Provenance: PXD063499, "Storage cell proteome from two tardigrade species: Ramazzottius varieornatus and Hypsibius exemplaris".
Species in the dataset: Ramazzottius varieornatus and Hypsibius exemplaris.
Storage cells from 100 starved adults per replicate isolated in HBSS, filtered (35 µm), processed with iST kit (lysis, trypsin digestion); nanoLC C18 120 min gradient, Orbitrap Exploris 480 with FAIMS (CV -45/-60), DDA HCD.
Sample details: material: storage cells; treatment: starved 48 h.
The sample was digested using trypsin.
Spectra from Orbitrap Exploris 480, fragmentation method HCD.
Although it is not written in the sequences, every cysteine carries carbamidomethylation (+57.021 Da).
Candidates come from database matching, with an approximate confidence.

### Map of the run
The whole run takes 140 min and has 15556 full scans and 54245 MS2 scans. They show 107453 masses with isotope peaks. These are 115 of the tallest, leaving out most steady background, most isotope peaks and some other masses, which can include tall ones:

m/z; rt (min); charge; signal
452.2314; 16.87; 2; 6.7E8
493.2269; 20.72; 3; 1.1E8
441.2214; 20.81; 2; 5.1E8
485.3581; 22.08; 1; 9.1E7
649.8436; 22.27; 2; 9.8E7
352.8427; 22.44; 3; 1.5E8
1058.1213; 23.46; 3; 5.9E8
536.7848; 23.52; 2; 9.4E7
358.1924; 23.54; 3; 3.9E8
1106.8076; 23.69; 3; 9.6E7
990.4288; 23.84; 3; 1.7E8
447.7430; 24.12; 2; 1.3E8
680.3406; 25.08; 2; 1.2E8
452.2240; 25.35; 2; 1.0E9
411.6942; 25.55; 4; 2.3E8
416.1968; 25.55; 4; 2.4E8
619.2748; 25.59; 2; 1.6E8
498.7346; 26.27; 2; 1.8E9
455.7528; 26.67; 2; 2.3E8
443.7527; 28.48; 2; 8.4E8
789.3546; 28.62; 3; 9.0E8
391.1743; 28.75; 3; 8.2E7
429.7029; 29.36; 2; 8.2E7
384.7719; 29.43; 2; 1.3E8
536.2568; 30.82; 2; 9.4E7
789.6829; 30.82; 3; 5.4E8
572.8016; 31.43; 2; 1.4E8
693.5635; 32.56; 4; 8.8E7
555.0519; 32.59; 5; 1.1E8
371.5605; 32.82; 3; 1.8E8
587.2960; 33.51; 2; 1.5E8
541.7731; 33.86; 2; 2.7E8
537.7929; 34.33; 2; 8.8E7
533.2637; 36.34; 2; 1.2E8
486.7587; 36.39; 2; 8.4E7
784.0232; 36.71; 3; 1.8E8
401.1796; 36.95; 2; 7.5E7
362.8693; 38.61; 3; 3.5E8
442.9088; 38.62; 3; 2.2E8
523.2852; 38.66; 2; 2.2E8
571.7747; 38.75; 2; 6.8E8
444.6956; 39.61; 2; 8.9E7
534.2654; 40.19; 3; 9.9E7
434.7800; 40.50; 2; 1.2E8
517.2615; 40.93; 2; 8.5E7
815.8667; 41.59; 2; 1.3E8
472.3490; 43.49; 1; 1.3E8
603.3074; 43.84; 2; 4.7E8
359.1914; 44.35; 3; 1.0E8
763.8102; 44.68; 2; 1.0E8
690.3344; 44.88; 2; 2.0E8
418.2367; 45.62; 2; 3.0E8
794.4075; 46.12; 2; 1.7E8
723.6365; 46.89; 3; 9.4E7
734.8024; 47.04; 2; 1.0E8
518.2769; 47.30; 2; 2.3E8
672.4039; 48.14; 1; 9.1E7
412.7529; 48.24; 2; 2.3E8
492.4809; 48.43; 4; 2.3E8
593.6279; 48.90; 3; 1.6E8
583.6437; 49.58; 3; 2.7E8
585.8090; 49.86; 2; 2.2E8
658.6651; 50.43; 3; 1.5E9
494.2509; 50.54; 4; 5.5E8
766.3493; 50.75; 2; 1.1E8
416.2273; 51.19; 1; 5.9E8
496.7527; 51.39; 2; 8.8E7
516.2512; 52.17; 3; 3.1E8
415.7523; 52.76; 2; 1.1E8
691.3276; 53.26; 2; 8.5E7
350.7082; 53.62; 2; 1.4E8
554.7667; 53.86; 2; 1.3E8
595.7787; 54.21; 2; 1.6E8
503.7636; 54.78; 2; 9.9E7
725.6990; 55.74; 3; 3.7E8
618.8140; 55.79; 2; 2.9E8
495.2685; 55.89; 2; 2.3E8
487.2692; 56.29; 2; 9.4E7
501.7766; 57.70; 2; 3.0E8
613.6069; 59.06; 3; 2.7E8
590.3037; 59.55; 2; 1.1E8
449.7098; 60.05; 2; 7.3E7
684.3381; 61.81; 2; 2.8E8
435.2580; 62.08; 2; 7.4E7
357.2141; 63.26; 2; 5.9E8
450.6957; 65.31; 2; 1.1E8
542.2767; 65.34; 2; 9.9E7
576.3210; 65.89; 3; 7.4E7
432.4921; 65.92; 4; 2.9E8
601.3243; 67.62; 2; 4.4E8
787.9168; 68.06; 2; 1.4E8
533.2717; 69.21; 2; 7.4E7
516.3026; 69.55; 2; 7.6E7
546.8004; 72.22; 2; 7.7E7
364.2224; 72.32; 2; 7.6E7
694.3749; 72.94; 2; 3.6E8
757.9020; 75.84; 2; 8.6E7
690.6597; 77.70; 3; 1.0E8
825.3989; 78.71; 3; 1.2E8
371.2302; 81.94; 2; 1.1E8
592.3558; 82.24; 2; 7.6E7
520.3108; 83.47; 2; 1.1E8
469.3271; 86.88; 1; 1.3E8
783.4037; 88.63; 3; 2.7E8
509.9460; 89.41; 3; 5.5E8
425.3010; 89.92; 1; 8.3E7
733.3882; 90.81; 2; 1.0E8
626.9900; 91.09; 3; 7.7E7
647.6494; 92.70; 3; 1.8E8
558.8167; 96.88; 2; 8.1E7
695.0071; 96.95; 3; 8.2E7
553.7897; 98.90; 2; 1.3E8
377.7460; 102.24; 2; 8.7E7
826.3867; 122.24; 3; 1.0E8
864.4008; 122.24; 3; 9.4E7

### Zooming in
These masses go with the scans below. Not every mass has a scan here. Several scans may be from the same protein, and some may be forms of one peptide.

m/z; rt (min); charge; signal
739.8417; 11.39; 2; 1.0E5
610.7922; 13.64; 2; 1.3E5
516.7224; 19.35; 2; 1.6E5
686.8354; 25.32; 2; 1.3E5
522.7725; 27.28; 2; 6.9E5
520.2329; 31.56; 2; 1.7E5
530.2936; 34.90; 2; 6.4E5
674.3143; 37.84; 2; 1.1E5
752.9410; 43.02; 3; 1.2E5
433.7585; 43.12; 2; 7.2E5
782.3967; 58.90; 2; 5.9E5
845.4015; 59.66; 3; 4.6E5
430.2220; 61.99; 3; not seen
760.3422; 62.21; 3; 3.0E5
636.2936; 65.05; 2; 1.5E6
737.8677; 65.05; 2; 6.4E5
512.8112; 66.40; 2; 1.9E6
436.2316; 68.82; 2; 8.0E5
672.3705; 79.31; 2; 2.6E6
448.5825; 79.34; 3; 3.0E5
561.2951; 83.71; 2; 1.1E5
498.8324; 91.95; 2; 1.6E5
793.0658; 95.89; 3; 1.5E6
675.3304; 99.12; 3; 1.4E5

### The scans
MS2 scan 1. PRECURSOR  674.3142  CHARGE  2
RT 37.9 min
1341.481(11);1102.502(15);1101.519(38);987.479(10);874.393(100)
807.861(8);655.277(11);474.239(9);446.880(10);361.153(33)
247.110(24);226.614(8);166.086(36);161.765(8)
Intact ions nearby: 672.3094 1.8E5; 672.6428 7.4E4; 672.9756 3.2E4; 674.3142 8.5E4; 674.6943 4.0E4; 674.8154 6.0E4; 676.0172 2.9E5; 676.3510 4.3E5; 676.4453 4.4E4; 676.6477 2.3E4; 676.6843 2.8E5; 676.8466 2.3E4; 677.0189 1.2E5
Rank 1: VM(ox)NLPNEEETR - probable
From: Serpin domain-containing protein (RvY_16493-1, A0A1D1VZH5)
Explained peaks: 247.110 = b2, 361.153 = b3, 474.239 = b4, 874.393 = y7, 987.479 = y8, 1101.519 = y9

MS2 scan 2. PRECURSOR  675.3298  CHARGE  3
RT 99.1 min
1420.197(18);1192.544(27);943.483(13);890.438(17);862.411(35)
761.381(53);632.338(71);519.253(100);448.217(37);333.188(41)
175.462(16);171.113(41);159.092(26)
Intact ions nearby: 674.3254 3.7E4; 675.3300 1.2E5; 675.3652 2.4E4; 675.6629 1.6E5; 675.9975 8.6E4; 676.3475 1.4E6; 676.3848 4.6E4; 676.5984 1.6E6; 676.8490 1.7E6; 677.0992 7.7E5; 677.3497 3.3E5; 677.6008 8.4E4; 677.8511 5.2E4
Rank 1: AVLSFWQENSTEIADSAR - probable
From: Peptidase M12A domain-containing protein (RvY_04544-1, A0A1D1UYP5)
Explained peaks: 159.092 = Imm-W, 171.113 = b2, 333.188 = y3, 448.217 = y4, 519.253 = y5, 632.338 = y6, 761.381 = y7, 1192.544 = y11

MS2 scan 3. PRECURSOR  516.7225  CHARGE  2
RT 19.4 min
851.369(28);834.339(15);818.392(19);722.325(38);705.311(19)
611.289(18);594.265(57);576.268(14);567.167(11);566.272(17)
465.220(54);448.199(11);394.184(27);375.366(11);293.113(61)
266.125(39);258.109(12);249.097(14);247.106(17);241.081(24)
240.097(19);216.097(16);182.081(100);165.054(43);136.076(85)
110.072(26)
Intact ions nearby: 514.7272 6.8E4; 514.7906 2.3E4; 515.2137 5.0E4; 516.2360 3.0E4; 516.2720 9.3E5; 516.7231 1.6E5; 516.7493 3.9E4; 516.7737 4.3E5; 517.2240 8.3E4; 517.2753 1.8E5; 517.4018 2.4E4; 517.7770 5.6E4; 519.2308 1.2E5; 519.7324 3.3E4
Rank 1: HQQAEQEY - confident
From: Serpin domain-containing protein (RvY_16493-1, A0A1D1VZH5)
Explained peaks: 110.072 = Imm-H, 136.076 = Imm-Y, 182.081 = y1, 240.097 = internal-EQ-H2O, 249.097 = b2-NH3, 258.109 = internal-EQ, 266.125 = b2, 293.113 = y2-H2O, 394.184 = b3, 448.199 = b4-NH3, 465.220 = b4, 566.272 = a5, 594.265 = b5, 722.325 = b6, 834.339 = b7-NH3, 851.369 = b7

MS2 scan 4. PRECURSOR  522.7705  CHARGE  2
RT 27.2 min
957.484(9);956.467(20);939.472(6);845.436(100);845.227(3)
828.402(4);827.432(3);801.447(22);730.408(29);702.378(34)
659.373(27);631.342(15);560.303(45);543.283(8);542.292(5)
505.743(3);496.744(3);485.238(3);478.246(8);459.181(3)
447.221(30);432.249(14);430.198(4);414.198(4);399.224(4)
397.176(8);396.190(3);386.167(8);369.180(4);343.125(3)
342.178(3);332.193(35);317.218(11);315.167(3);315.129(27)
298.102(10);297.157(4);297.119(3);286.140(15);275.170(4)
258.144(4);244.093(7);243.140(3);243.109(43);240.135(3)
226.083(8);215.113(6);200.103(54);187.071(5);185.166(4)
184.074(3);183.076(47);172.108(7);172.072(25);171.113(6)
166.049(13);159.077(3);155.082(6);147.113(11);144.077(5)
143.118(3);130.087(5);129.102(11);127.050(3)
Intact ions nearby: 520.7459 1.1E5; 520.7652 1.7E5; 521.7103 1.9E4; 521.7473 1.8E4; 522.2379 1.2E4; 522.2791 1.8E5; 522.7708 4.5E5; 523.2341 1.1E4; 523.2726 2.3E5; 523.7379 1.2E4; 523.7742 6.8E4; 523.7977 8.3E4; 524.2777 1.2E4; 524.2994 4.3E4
Rank 1: AQDAVIDGQK - confident
From: RRM domain-containing protein (RvY_16379-1, A0A1D1VY90)
Explained peaks: 129.102 = y1-H2O, 130.087 = y1-NH3, 143.118 = internal-AV-CO, 147.113 = y1, 159.077 = internal-DA-CO, 171.113 = internal-AV, 172.108 = a2, 183.076 = b2-NH3, 187.071 = internal-DA, 200.103 = b2, 244.093 = internal-QD, 258.144 = y2-NH3, 275.170 = y2, 286.140 = internal-DAV, 297.119 = b3-H2O, 298.102 = b3-NH3, 315.129 = b3, 315.167 = y3-NH3, 332.193 = y3, 386.167 = b4, 399.224 = internal-DAVI, 414.198 = internal-QDAV, 430.198 = y4-NH3, 447.221 = y4, 478.246 = y9-H2O²⁺, 485.238 = b5, 542.292 = y5-H2O, 560.303 = y5, 659.373 = y6, 730.408 = y7, 827.432 = y8-H2O, 828.402 = y8-NH3, 845.436 = y8, 956.467 = y9-NH3

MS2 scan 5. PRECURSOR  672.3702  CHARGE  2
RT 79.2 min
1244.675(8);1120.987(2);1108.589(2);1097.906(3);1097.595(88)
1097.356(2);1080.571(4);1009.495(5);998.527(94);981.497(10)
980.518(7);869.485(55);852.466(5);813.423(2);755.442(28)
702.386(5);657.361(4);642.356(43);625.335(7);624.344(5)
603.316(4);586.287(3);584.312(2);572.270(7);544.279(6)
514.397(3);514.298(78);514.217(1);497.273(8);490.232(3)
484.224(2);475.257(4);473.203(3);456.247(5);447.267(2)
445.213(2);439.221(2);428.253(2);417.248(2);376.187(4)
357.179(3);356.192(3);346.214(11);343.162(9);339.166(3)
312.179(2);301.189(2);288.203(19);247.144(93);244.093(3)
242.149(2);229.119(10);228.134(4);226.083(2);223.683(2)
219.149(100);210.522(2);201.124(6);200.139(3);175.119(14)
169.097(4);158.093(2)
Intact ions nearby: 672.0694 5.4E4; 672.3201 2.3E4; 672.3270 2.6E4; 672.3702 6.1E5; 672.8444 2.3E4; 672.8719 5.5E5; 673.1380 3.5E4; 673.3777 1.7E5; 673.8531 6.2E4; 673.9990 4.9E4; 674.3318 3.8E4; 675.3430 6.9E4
Rank 1: VFVENLQPELR - confident
From: Peptidase M12A domain-containing protein (RvY_04544-1, A0A1D1UYP5)
Explained peaks: 158.093 = y1-NH3, 175.119 = y1, 200.139 = internal-NL-CO, 201.124 = internal-VE-CO, 219.149 = a2, 226.083 = internal-EN-H2O, 228.134 = internal-NL, 229.119 = internal-VE, 242.149 = internal-LQ, 244.093 = internal-EN, 247.144 = b2, 288.203 = y2, 339.166 = internal-ENL-H2O, 343.162 = internal-VEN, 346.214 = b3, 356.192 = internal-NLQ, 357.179 = internal-ENL, 376.187 = internal-FVE, 417.248 = y3, 456.247 = internal-VENL, 475.257 = b4, 490.232 = internal-FVEN, 497.273 = y4-NH3, 514.298 = y4, 572.270 = b5-NH3, 624.344 = y5-H2O, 625.335 = y5-NH3, 642.356 = y5, 702.386 = b6, 755.442 = y6, 813.423 = b7-NH3, 852.466 = y7-NH3, 869.485 = y7, 980.518 = y8-H2O, 981.497 = y8-NH3, 998.527 = y8, 1080.571 = y9-NH3, 1097.595 = y9, 1244.675 = y10

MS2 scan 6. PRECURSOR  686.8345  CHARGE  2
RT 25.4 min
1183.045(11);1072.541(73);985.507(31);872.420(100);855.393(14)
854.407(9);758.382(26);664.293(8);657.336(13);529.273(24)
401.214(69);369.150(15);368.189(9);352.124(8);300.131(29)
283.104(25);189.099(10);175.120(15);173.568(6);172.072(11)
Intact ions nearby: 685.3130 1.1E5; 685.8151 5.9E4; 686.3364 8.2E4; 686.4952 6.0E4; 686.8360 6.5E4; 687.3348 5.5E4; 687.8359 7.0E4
Rank 1: NGQSINTQQPER isolated at M+1 - confident
From: Serpin domain-containing protein (RvY_16493-1, A0A1D1VZH5)
Explained peaks: 172.072 = b2, 175.120 = y1, 283.104 = b3-NH3, 300.131 = b3, 369.150 = b4-H2O, 401.214 = y3, 529.273 = y4, 657.336 = y5, 758.382 = y6, 854.407 = y7-H2O, 855.393 = y7-NH3, 872.420 = y7, 985.507 = y8, 1072.541 = y9

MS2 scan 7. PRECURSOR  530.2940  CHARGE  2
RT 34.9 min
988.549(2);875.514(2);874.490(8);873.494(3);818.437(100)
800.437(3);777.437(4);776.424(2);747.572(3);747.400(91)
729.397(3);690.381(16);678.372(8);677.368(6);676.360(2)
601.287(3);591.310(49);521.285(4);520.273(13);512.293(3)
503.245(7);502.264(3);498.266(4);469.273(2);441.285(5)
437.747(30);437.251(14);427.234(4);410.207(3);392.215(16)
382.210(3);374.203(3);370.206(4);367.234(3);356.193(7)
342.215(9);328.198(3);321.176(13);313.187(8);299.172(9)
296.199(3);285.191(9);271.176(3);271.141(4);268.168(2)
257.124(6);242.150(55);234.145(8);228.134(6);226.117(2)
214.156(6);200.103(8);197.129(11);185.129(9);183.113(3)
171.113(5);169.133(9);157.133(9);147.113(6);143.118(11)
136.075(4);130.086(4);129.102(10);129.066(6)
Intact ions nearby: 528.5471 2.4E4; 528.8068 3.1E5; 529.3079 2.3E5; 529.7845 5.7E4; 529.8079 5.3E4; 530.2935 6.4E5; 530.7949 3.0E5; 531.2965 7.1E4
Rank 1: AGIAGVAQASSK - confident
From: Serpin domain-containing protein (RvY_16493-1, A0A1D1VZH5)
Explained peaks: 129.066 = b2, 129.102 = y1-H2O, 130.086 = y1-NH3, 143.118 = internal-GI-CO, 147.113 = y1, 157.133 = internal-IA-CO, 171.113 = internal-GI, 185.129 = internal-IA, 200.103 = internal-AQ, 214.156 = a3, 228.134 = internal-AGV, 234.145 = y2, 242.150 = b3, 271.141 = internal-AQA, 285.191 = a4, 299.172 = internal-VAQ, 313.187 = b4, 321.176 = y3, 342.215 = a5, 356.193 = internal-GVAQ, 370.206 = b5, 374.203 = y8²⁺, 392.215 = y4, 441.285 = a6, 469.273 = b6, 502.264 = y5-H2O, 503.245 = y5-NH3, 520.273 = y5, 521.285 = p-H2O²⁺, 591.310 = y6, 690.381 = y7, 747.400 = y8, 818.437 = y9, 988.549 = y11

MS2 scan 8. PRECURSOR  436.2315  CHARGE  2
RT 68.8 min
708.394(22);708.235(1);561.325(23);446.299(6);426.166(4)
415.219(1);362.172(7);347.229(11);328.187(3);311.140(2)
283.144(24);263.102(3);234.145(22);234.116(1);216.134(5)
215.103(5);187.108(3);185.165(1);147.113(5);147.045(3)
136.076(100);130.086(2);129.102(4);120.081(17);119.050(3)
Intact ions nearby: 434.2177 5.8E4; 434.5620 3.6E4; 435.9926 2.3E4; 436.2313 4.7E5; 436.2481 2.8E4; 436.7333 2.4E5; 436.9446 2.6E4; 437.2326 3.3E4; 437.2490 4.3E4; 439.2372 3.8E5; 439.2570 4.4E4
Rank 1: YFDVLSK - confident
From: RRM domain-containing protein (RvY_16379-1, A0A1D1VY90)
Explained peaks: 120.081 = Imm-F, 129.102 = y1-H2O, 130.086 = y1-NH3, 136.076 = Imm-Y, 147.113 = y1, 187.108 = internal-DV-CO, 215.103 = internal-DV, 216.134 = y2-H2O, 234.145 = y2, 263.102 = internal-FD, 283.144 = a2, 311.140 = b2, 328.187 = internal-DVL, 347.229 = y3, 362.172 = internal-FDV, 415.219 = internal-DVLS, 426.166 = b3, 446.299 = y4, 561.325 = y5, 708.394 = y6

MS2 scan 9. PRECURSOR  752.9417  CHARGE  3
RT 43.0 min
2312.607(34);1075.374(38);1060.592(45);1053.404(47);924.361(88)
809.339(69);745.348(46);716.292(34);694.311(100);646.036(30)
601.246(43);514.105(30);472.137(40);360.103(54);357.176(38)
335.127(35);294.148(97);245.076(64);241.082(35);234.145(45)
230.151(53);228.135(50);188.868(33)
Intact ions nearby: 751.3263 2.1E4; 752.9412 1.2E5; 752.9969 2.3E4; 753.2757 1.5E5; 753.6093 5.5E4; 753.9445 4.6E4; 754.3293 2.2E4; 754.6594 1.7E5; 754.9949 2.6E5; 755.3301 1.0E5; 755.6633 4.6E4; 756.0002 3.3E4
Rank 1: INEEDDEDDEEDDGEDVM(ox)K - confident
From: RRM domain-containing protein (RvY_16379-1, A0A1D1VY90)
Explained peaks: 228.135 = b2, 230.151 = y2-CH4SO, 245.076 = internal-ED, 294.148 = y2, 357.176 = b3, 360.103 = internal-EDD, 601.246 = b5, 694.311 = y6, 809.339 = y7, 924.361 = y8, 1053.404 = y9, 1075.374 = b9

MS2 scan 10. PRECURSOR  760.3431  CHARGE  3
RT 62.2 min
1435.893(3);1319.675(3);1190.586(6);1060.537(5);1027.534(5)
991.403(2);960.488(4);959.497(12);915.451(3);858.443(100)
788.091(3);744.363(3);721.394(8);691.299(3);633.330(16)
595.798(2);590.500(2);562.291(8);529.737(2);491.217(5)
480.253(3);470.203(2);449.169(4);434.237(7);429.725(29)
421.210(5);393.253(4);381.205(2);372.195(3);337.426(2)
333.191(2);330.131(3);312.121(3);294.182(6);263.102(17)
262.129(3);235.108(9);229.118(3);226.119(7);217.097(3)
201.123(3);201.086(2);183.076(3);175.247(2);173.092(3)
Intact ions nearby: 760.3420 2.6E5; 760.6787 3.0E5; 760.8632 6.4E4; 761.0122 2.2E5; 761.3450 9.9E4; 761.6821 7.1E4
Rank 1: FDLDAENEGNNTTPQAQTTGR - confident
From: RRM domain-containing protein (RvY_16379-1, A0A1D1VY90)
Explained peaks: 173.092 = internal-AE-CO, 183.076 = internal-AE-H2O, 201.086 = internal-AE, 201.123 = internal-DL-CO, 226.119 = internal-PQ, 229.118 = internal-DL, 235.108 = a2, 263.102 = b2, 333.191 = y3, 372.195 = y7-H2O²⁺, 381.205 = y7²⁺, 421.210 = y8-NH3²⁺, 429.725 = y8²⁺, 434.237 = y4, 480.253 = y9²⁺, 491.217 = b4, 562.291 = y5, 633.330 = y6, 691.299 = b6, 744.363 = y7-NH3, 858.443 = y8, 959.497 = y9, 991.403 = b9, 1060.537 = y10

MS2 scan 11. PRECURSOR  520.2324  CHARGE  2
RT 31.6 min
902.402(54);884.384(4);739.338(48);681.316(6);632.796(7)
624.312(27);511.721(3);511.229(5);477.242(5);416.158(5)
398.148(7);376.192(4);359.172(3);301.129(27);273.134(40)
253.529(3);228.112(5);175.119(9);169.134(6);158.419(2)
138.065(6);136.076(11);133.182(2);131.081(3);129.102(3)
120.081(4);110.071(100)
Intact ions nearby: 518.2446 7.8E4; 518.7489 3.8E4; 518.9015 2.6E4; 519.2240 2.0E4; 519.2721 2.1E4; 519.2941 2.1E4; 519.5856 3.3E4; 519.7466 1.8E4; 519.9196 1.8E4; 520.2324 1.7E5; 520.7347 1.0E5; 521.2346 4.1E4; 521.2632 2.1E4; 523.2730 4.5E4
Rank 1: HYDFTGGSR - confident
From: Serpin domain-containing protein (RvY_16493-1, A0A1D1VZH5)
Explained peaks: 110.071 = Imm-H, 120.081 = Imm-F, 136.076 = Imm-Y, 175.119 = y1, 273.134 = a2, 301.129 = b2, 359.172 = y4-NH3, 376.192 = y4, 398.148 = b3-H2O, 416.158 = b3, 477.242 = y5, 511.229 = p-H2O²⁺, 511.721 = p-NH3²⁺, 624.312 = y6, 739.338 = y7, 884.384 = y8-H2O, 902.402 = y8

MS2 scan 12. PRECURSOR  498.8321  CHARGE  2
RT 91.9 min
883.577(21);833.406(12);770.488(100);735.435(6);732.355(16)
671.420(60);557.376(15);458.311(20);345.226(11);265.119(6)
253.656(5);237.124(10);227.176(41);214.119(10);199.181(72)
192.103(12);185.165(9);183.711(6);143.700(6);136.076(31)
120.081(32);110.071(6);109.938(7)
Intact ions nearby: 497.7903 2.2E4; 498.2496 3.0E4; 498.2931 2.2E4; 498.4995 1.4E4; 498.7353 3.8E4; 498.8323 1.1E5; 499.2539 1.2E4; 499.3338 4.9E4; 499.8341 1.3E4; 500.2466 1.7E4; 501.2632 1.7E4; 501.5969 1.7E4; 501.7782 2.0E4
Rank 1: ILVNVLGLR - confident
From: Peptidase M12A domain-containing protein (RvY_04544-1, A0A1D1UYP5)
Explained peaks: 199.181 = a2, 214.119 = internal-VN, 227.176 = b2, 345.226 = y3, 458.311 = y4, 557.376 = y5, 671.420 = y6, 770.488 = y7, 883.577 = y8

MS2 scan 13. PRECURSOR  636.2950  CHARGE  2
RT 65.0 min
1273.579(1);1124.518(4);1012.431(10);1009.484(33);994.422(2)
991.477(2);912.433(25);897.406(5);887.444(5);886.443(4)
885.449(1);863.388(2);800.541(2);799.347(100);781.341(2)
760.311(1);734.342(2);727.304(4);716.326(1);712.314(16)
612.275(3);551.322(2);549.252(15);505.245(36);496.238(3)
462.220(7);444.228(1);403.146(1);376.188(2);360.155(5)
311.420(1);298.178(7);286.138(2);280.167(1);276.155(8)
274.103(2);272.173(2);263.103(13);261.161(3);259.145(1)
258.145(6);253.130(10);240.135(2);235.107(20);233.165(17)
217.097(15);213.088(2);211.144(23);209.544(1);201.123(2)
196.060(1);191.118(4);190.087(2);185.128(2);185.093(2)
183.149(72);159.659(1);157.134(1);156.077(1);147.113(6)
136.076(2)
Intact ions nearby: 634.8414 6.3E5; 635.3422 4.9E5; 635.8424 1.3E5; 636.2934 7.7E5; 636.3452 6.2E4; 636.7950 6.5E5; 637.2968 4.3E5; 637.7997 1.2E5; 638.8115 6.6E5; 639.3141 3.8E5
Rank 1: FDPISYSGEEK - confident
From: Peptidase M12A domain-containing protein (RvY_04544-1, A0A1D1UYP5)
Explained peaks: 136.076 = Imm-Y, 147.113 = y1, 183.149 = internal-PI-CO, 185.093 = internal-DP-CO, 201.123 = internal-IS, 211.144 = internal-PI, 213.088 = internal-DP, 235.107 = a2, 258.145 = y2-H2O, 263.103 = b2, 274.103 = internal-SGE, 276.155 = y2, 280.167 = internal-PIS-H2O, 298.178 = internal-PIS, 360.155 = b3, 403.146 = internal-SGEE, 462.220 = y4, 496.238 = y9-H2O²⁺, 505.245 = y9²⁺, 549.252 = y5, 712.314 = y6, 781.341 = y7-H2O, 799.347 = y7, 912.433 = y8, 991.477 = y9-H2O, 1009.484 = y9, 1124.518 = y10

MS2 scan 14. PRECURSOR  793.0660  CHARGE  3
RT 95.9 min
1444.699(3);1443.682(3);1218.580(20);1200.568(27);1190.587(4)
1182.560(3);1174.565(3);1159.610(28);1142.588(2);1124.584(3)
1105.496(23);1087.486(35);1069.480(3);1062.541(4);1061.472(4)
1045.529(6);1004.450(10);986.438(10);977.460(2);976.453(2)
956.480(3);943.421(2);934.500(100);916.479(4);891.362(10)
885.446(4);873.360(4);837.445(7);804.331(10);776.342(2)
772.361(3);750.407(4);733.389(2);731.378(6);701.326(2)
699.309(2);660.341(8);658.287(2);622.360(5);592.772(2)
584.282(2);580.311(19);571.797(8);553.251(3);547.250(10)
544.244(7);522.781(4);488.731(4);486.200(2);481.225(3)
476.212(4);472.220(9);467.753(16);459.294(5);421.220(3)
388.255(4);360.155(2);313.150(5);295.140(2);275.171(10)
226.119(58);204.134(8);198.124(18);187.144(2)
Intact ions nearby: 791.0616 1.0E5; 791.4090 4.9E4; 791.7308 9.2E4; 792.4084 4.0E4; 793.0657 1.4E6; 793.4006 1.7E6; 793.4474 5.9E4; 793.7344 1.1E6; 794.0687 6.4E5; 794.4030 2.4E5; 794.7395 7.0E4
Rank 1: SGPFDYHSITIPQPSQYAIAGK - confident
From: Peptidase M12A domain-containing protein (RvY_04544-1, A0A1D1UYP5)
Explained peaks: 198.124 = internal-PQ-CO, 204.134 = y2, 226.119 = internal-PQ, 275.171 = y3, 295.140 = internal-QPS-H2O, 313.150 = internal-QPS, 360.155 = internal-PFD, 388.255 = y4, 459.294 = y5, 467.753 = y9²⁺, 476.212 = internal-PSQY, 486.200 = b5-H2O, 522.781 = y10-H2O²⁺, 544.244 = b10-H2O²⁺, 547.250 = internal-PSQYA, 553.251 = b10²⁺, 571.797 = y11-NH3²⁺, 580.311 = y11²⁺, 622.360 = y6, 701.326 = internal-PQPSQY, 733.389 = y7-NH3, 750.407 = y7, 804.331 = b7, 837.445 = y8, 873.360 = b8-H2O, 891.362 = b8, 934.500 = y9, 976.453 = a9, 977.460 = a9 iso1, 986.438 = b9-H2O, 1004.450 = b9, 1045.529 = y10-NH3, 1087.486 = b10-H2O, 1105.496 = b10, 1142.588 = y11-NH3, 1159.610 = y11, 1190.587 = a11, 1200.568 = b11-H2O, 1218.580 = b11, 1443.682 = b13

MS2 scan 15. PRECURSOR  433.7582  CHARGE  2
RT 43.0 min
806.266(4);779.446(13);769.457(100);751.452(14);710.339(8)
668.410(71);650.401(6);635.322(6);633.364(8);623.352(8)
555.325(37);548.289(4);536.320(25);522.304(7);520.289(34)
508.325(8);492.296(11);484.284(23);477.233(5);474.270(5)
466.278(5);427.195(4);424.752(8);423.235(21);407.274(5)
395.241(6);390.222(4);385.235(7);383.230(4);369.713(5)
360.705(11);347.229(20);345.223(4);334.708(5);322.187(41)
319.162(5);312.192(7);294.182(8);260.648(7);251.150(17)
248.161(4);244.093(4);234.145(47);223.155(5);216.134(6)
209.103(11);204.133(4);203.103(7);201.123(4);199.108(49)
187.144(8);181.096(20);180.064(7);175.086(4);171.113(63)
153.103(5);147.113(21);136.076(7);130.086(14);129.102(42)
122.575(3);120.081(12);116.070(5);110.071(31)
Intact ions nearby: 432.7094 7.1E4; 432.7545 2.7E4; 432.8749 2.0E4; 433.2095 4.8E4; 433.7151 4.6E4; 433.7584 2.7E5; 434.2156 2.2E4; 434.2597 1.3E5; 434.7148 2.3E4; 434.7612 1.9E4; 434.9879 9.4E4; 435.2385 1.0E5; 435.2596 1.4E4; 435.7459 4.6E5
Rank 1: PTLAHLSK - confident
From: Peptidase M12A domain-containing protein (RvY_04544-1, A0A1D1UYP5)
Explained peaks: 110.071 = Imm-H, 129.102 = y1-H2O, 130.086 = y1-NH3, 147.113 = y1, 171.113 = a2, 181.096 = b2-H2O, 199.108 = b2, 201.123 = internal-LS, 209.103 = internal-AH, 216.134 = y2-H2O, 223.155 = internal-HL-CO, 234.145 = y2, 251.150 = internal-HL, 260.648 = b5²⁺, 294.182 = b3-H2O, 312.192 = b3, 322.187 = internal-LAH, 334.708 = y6²⁺, 347.229 = y3, 360.705 = b7²⁺, 383.230 = b4, 385.235 = y7²⁺, 423.235 = internal-TLAH, 424.752 = p-H2O²⁺, 466.278 = y4-H2O, 484.284 = y4, 492.296 = a5, 520.289 = b5, 555.325 = y5, 650.401 = y6-H2O, 668.410 = y6, 751.452 = y7-H2O, 769.457 = y7

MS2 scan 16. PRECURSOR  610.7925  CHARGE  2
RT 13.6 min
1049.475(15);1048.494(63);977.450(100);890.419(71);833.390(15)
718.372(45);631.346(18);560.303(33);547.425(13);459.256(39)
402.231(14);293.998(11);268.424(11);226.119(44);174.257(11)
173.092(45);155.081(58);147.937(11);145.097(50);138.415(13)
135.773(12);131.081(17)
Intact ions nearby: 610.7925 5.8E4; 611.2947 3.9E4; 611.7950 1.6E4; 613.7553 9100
Rank 1: ATASGDSATGPSAK - confident
From: RRM domain-containing protein (RvY_16379-1, A0A1D1VY90)
Explained peaks: 145.097 = a2, 155.081 = b2-H2O, 173.092 = b2, 226.119 = b3-H2O, 402.231 = y4, 459.256 = y5, 560.303 = y6, 631.346 = y7, 718.372 = y8, 833.390 = y9, 890.419 = y10, 977.450 = y11, 1048.494 = y12

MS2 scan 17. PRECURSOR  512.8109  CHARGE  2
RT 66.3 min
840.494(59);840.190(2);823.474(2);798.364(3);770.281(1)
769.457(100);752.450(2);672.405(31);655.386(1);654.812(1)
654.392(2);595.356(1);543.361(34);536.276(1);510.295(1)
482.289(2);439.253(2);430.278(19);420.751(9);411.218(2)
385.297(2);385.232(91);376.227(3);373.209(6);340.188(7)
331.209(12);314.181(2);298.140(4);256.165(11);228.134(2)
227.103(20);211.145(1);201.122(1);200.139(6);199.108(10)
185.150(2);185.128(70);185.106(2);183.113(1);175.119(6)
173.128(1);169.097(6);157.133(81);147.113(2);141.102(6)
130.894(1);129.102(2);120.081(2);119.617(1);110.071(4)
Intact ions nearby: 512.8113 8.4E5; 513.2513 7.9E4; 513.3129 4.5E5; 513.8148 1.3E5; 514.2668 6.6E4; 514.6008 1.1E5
Rank 1: AIAPELVGVR - confident
From: RRM domain-containing protein (RvY_16379-1, A0A1D1VY90)
Explained peaks: 141.102 = internal-AP-CO, 157.133 = a2, 169.097 = internal-AP, 175.119 = y1, 185.128 = b2, 199.108 = internal-PE-CO, 227.103 = internal-PE, 256.165 = b3, 298.140 = internal-APE, 314.181 = y3-NH3, 331.209 = y3, 340.188 = internal-PEL, 376.227 = y7-H2O²⁺, 385.232 = y7²⁺, 420.751 = y8²⁺, 430.278 = y4, 439.253 = internal-PELV, 543.361 = y5, 654.392 = y6-H2O, 672.405 = y6, 769.457 = y7, 823.474 = y8-NH3, 840.494 = y8

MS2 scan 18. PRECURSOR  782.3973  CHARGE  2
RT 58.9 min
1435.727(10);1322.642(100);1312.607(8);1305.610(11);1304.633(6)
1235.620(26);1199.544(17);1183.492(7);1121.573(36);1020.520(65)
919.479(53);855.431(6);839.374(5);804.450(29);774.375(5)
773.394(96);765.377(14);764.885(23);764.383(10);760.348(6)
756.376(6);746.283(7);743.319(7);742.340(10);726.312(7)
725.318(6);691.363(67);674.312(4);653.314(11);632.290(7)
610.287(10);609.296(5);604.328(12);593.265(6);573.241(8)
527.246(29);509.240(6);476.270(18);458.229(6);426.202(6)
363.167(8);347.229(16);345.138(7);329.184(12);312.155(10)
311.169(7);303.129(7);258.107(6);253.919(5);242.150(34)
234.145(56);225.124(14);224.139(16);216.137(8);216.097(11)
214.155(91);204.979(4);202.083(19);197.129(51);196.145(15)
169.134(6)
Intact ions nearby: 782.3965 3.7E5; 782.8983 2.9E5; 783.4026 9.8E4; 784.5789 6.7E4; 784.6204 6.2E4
Rank 1: QLSNTTDISQEISK - confident
From: Serpin domain-containing protein (RvY_16493-1, A0A1D1VZH5)
Explained peaks: 202.083 = internal-SN, 214.155 = a2, 216.097 = internal-NT, 216.137 = y2-H2O, 224.139 = b2-H2O, 225.124 = b2-NH3, 234.145 = y2, 242.150 = b2, 258.107 = internal-QE, 303.129 = internal-SNT, 311.169 = b3-H2O, 312.155 = b3-NH3, 329.184 = b3, 345.138 = internal-SQE, 347.229 = y3, 426.202 = b4-NH3, 476.270 = y4, 527.246 = b5-NH3, 604.328 = y5, 653.314 = y12-NH3²⁺, 691.363 = y6, 742.340 = b7-H2O, 743.319 = b7-NH3, 760.348 = b7, 773.394 = p-H2O²⁺, 804.450 = y7, 855.431 = b8-H2O, 919.479 = y8, 1020.520 = y9, 1121.573 = y10, 1199.544 = b11-H2O, 1235.620 = y11, 1304.633 = y12-H2O, 1305.610 = y12-NH3, 1322.642 = y12, 1435.727 = y13

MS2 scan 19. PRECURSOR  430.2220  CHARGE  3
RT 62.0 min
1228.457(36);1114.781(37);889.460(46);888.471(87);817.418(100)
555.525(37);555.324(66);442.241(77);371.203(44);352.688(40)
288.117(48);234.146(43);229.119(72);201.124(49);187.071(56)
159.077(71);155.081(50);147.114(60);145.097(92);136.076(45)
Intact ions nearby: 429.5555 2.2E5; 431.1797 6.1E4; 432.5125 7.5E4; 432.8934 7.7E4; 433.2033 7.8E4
Rank 1: LDATADFLAHSK - confident
From: ATP-citrate synthase (BV898_15436, A0A9X6NBJ2, Hypsibius exemplaris)
Explained peaks: 147.114 = y1, 159.077 = internal-DA-CO, 187.071 = internal-DA, 201.124 = a2, 229.119 = b2, 234.146 = y2, 288.117 = internal-DAT, 371.203 = y3, 442.241 = y4, 555.324 = y5, 817.418 = y7, 888.471 = y8

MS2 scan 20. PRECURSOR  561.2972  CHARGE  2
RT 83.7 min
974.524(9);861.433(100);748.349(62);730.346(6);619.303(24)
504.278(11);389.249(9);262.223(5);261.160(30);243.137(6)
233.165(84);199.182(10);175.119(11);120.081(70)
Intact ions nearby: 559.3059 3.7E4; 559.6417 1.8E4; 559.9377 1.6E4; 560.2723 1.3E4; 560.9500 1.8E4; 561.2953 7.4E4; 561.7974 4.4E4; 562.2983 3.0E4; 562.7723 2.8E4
Rank 1: FLIEDDLTR - confident
From: Nuclear cap-binding protein subunit 1 (RvY_12708-1, A0A1D1VPL5)
Explained peaks: 120.081 = Imm-F, 175.119 = y1, 233.165 = a2, 261.160 = b2, 389.249 = y3, 504.278 = y4, 619.303 = y5, 730.346 = y6-H2O, 748.349 = y6, 861.433 = y7, 974.524 = y8

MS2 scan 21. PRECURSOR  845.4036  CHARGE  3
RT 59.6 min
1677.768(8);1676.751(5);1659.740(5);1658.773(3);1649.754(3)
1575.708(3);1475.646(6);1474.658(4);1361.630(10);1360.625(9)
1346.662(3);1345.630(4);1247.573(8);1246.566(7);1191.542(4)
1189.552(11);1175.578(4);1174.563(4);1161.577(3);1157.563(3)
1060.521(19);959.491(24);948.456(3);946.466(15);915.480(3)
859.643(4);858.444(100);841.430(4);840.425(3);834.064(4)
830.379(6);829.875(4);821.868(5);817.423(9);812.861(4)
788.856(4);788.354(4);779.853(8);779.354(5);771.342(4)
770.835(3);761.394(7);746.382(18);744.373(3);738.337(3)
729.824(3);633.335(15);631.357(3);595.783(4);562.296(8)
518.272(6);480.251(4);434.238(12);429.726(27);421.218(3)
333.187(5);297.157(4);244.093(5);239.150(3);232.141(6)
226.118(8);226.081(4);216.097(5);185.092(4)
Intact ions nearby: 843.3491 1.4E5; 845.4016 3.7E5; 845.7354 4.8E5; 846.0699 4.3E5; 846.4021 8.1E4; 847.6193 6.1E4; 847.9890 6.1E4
Compared with scan 10, the neutral mass is about 255.18 Da heavier. Recurring here: that scan's y3, y4, y5, y6, y8, y8²⁺, y9 and y9²⁺. Moved by the same mass: that scan's b2 to 518.272 (b4 here), b4 to 746.382 (b6 here), b6 to 946.466 (b8 here), b9 to 1246.566 (b11 here).
Rank 1: VRFDLDAENEGNNTTPQAQTTGR - confident
From: RRM domain-containing protein (RvY_16379-1, A0A1D1VY90)
Explained peaks: 216.097 = internal-NT, 226.081 = internal-EN-H2O, 226.118 = internal-PQ, 232.141 = y2, 239.150 = b2-NH3, 244.093 = internal-EN, 297.157 = internal-PQA, 333.187 = y3, 421.218 = y8-NH3²⁺, 429.726 = y8²⁺, 434.238 = y4, 480.251 = y9²⁺, 518.272 = b4, 562.296 = y5, 631.357 = b5, 633.335 = y6, 744.373 = y7-NH3, 746.382 = b6, 761.394 = y7, 779.354 = b14-H2O²⁺, 779.853 = b14-NH3²⁺, 788.354 = b14²⁺, 788.856 = b14²⁺ iso1, 817.423 = b7, 829.875 = b15-H2O²⁺, 830.379 = b15-H2O²⁺ iso1, 840.425 = y8-H2O, 858.444 = y8, 946.466 = b8, 959.491 = y9, 1060.521 = b9, 1157.563 = y11-NH3, 1189.552 = b10, 1246.566 = b11, 1247.573 = b11 iso1, 1360.625 = b12, 1361.630 = b12 iso1, 1474.658 = b13, 1575.708 = b14, 1659.740 = b15-NH3, 1676.751 = b15, 1677.768 = b15 iso1

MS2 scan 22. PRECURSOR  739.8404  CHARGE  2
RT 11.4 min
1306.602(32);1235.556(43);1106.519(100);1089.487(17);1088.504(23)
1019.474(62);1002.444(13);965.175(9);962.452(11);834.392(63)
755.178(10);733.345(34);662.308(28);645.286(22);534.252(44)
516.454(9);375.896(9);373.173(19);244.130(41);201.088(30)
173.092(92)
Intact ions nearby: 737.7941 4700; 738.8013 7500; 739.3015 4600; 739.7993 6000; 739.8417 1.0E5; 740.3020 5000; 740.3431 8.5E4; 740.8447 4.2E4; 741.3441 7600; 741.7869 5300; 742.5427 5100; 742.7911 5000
Rank 1: TAAESGQTAQGSNEK - confident
From: RRM domain-containing protein (RvY_16379-1, A0A1D1VY90)
Explained peaks: 173.092 = b2, 201.088 = internal-AE, 244.130 = b3, 373.173 = b4, 534.252 = y5, 645.286 = b7, 662.308 = y6, 733.345 = y7, 834.392 = y8, 962.452 = y9, 1002.444 = b11, 1019.474 = y10, 1088.504 = y11-H2O, 1089.487 = b12, 1106.519 = y11, 1235.556 = y12, 1306.602 = y13

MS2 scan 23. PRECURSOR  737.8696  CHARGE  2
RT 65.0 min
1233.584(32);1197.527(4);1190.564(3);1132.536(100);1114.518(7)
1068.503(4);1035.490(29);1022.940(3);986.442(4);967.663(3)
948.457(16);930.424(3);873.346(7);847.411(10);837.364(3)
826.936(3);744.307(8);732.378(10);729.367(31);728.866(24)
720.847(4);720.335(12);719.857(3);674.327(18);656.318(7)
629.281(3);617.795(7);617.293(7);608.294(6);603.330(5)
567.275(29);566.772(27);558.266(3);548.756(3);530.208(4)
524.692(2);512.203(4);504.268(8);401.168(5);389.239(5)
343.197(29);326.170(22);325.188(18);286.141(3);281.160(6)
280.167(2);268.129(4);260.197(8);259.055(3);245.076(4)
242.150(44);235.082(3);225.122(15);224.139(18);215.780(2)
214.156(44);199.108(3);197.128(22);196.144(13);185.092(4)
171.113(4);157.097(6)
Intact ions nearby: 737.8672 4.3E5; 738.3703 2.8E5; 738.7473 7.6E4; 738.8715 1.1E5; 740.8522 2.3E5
Rank 1: QLTPSTDEVDELK - confident
From: RRM domain-containing protein (RvY_16379-1, A0A1D1VY90)
Explained peaks: 157.097 = internal-PS-CO, 171.113 = internal-TP-CO, 185.092 = internal-PS, 199.108 = internal-TP, 214.156 = a2, 224.139 = b2-H2O, 225.122 = b2-NH3, 242.150 = b2, 245.076 = internal-DE, 260.197 = y2, 268.129 = internal-TPS-H2O, 286.141 = internal-TPS, 325.188 = b3-H2O, 326.170 = b3-NH3, 343.197 = b3, 389.239 = y3, 401.168 = internal-PSTD, 504.268 = y4, 530.208 = internal-PSTDE, 566.772 = y10²⁺, 567.275 = y10²⁺ iso1, 603.330 = y5, 608.294 = y11-H2O²⁺, 617.293 = y11²⁺, 617.795 = y11²⁺ iso1, 629.281 = internal-PSTDEV, 728.866 = p-H2O²⁺, 729.367 = p-H2O²⁺ iso1, 732.378 = y6, 847.411 = y7, 948.457 = y8, 1035.490 = y9, 1114.518 = y10-H2O, 1132.536 = y10, 1197.527 = b11-H2O, 1233.584 = y11

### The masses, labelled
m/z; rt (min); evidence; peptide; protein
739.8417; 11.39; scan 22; TAAESGQTAQGSNEK; RRM domain-containing protein (A0A1D1VY90)
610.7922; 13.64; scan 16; ATASGDSATGPSAK; RRM domain-containing protein (A0A1D1VY90)
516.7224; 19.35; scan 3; HQQAEQEY; Serpin domain-containing protein (A0A1D1VZH5)
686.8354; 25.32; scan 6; NGQSINTQQPER isolated at M+1; Serpin domain-containing protein (A0A1D1VZH5)
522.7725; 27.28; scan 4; AQDAVIDGQK; RRM domain-containing protein (A0A1D1VY90)
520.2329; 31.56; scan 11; HYDFTGGSR; Serpin domain-containing protein (A0A1D1VZH5)
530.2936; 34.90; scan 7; AGIAGVAQASSK; Serpin domain-containing protein (A0A1D1VZH5)
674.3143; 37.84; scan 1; VM(ox)NLPNEEETR; Serpin domain-containing protein (A0A1D1VZH5)
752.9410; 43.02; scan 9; INEEDDEDDEEDDGEDVM(ox)K; RRM domain-containing protein (A0A1D1VY90)
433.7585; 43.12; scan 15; PTLAHLSK; Peptidase M12A domain-containing protein (A0A1D1UYP5)
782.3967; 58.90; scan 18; QLSNTTDISQEISK; Serpin domain-containing protein (A0A1D1VZH5)
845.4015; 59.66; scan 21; VRFDLDAENEGNNTTPQAQTTGR; RRM domain-containing protein (A0A1D1VY90)
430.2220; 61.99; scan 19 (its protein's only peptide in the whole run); LDATADFLAHSK; ATP-citrate synthase (A0A9X6NBJ2) (rests on one peptide)
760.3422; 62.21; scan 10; FDLDAENEGNNTTPQAQTTGR; RRM domain-containing protein (A0A1D1VY90)
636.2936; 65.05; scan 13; FDPISYSGEEK; Peptidase M12A domain-containing protein (A0A1D1UYP5)
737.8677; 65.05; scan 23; QLTPSTDEVDELK; RRM domain-containing protein (A0A1D1VY90)
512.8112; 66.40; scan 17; AIAPELVGVR; RRM domain-containing protein (A0A1D1VY90)
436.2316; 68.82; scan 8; YFDVLSK; RRM domain-containing protein (A0A1D1VY90)
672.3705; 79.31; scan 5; VFVENLQPELR; Peptidase M12A domain-containing protein (A0A1D1UYP5)
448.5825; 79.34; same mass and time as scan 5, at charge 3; VFVENLQPELR; Peptidase M12A domain-containing protein (A0A1D1UYP5)
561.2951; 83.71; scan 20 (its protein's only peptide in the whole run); FLIEDDLTR; Nuclear cap-binding protein subunit 1 (A0A1D1VPL5) (rests on one peptide)
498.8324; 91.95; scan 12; ILVNVLGLR; Peptidase M12A domain-containing protein (A0A1D1UYP5)
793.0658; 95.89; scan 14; SGPFDYHSITIPQPSQYAIAGK; Peptidase M12A domain-containing protein (A0A1D1UYP5)
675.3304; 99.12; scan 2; AVLSFWQENSTEIADSAR; Peptidase M12A domain-containing protein (A0A1D1UYP5)

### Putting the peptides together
- Scans 1, 3, 6, 7, 11 and 18: 6 peptides of Serpin domain-containing protein (RvY_16493-1, A0A1D1VZH5). These scans cover residues 91-111, 132-157, 409-419 and 426-433 of its 433 residues.
- Scans 2, 5, 12, 13, 14 and 15: 6 peptides of Peptidase M12A domain-containing protein (RvY_04544-1, A0A1D1UYP5). These scans cover residues 19-36, 58-68, 153-161, 175-185, 201-222 and 234-241 of its 546 residues.
- Scans 4, 8, 9, 10, 16, 17, 21, 22 and 23: 9 peptides of RRM domain-containing protein (RvY_16379-1, A0A1D1VY90). These scans cover residues 119-141, 286-300, 332-341, 366-372, 396-408, 467-476, 501-514 and 655-673 of its 712 residues.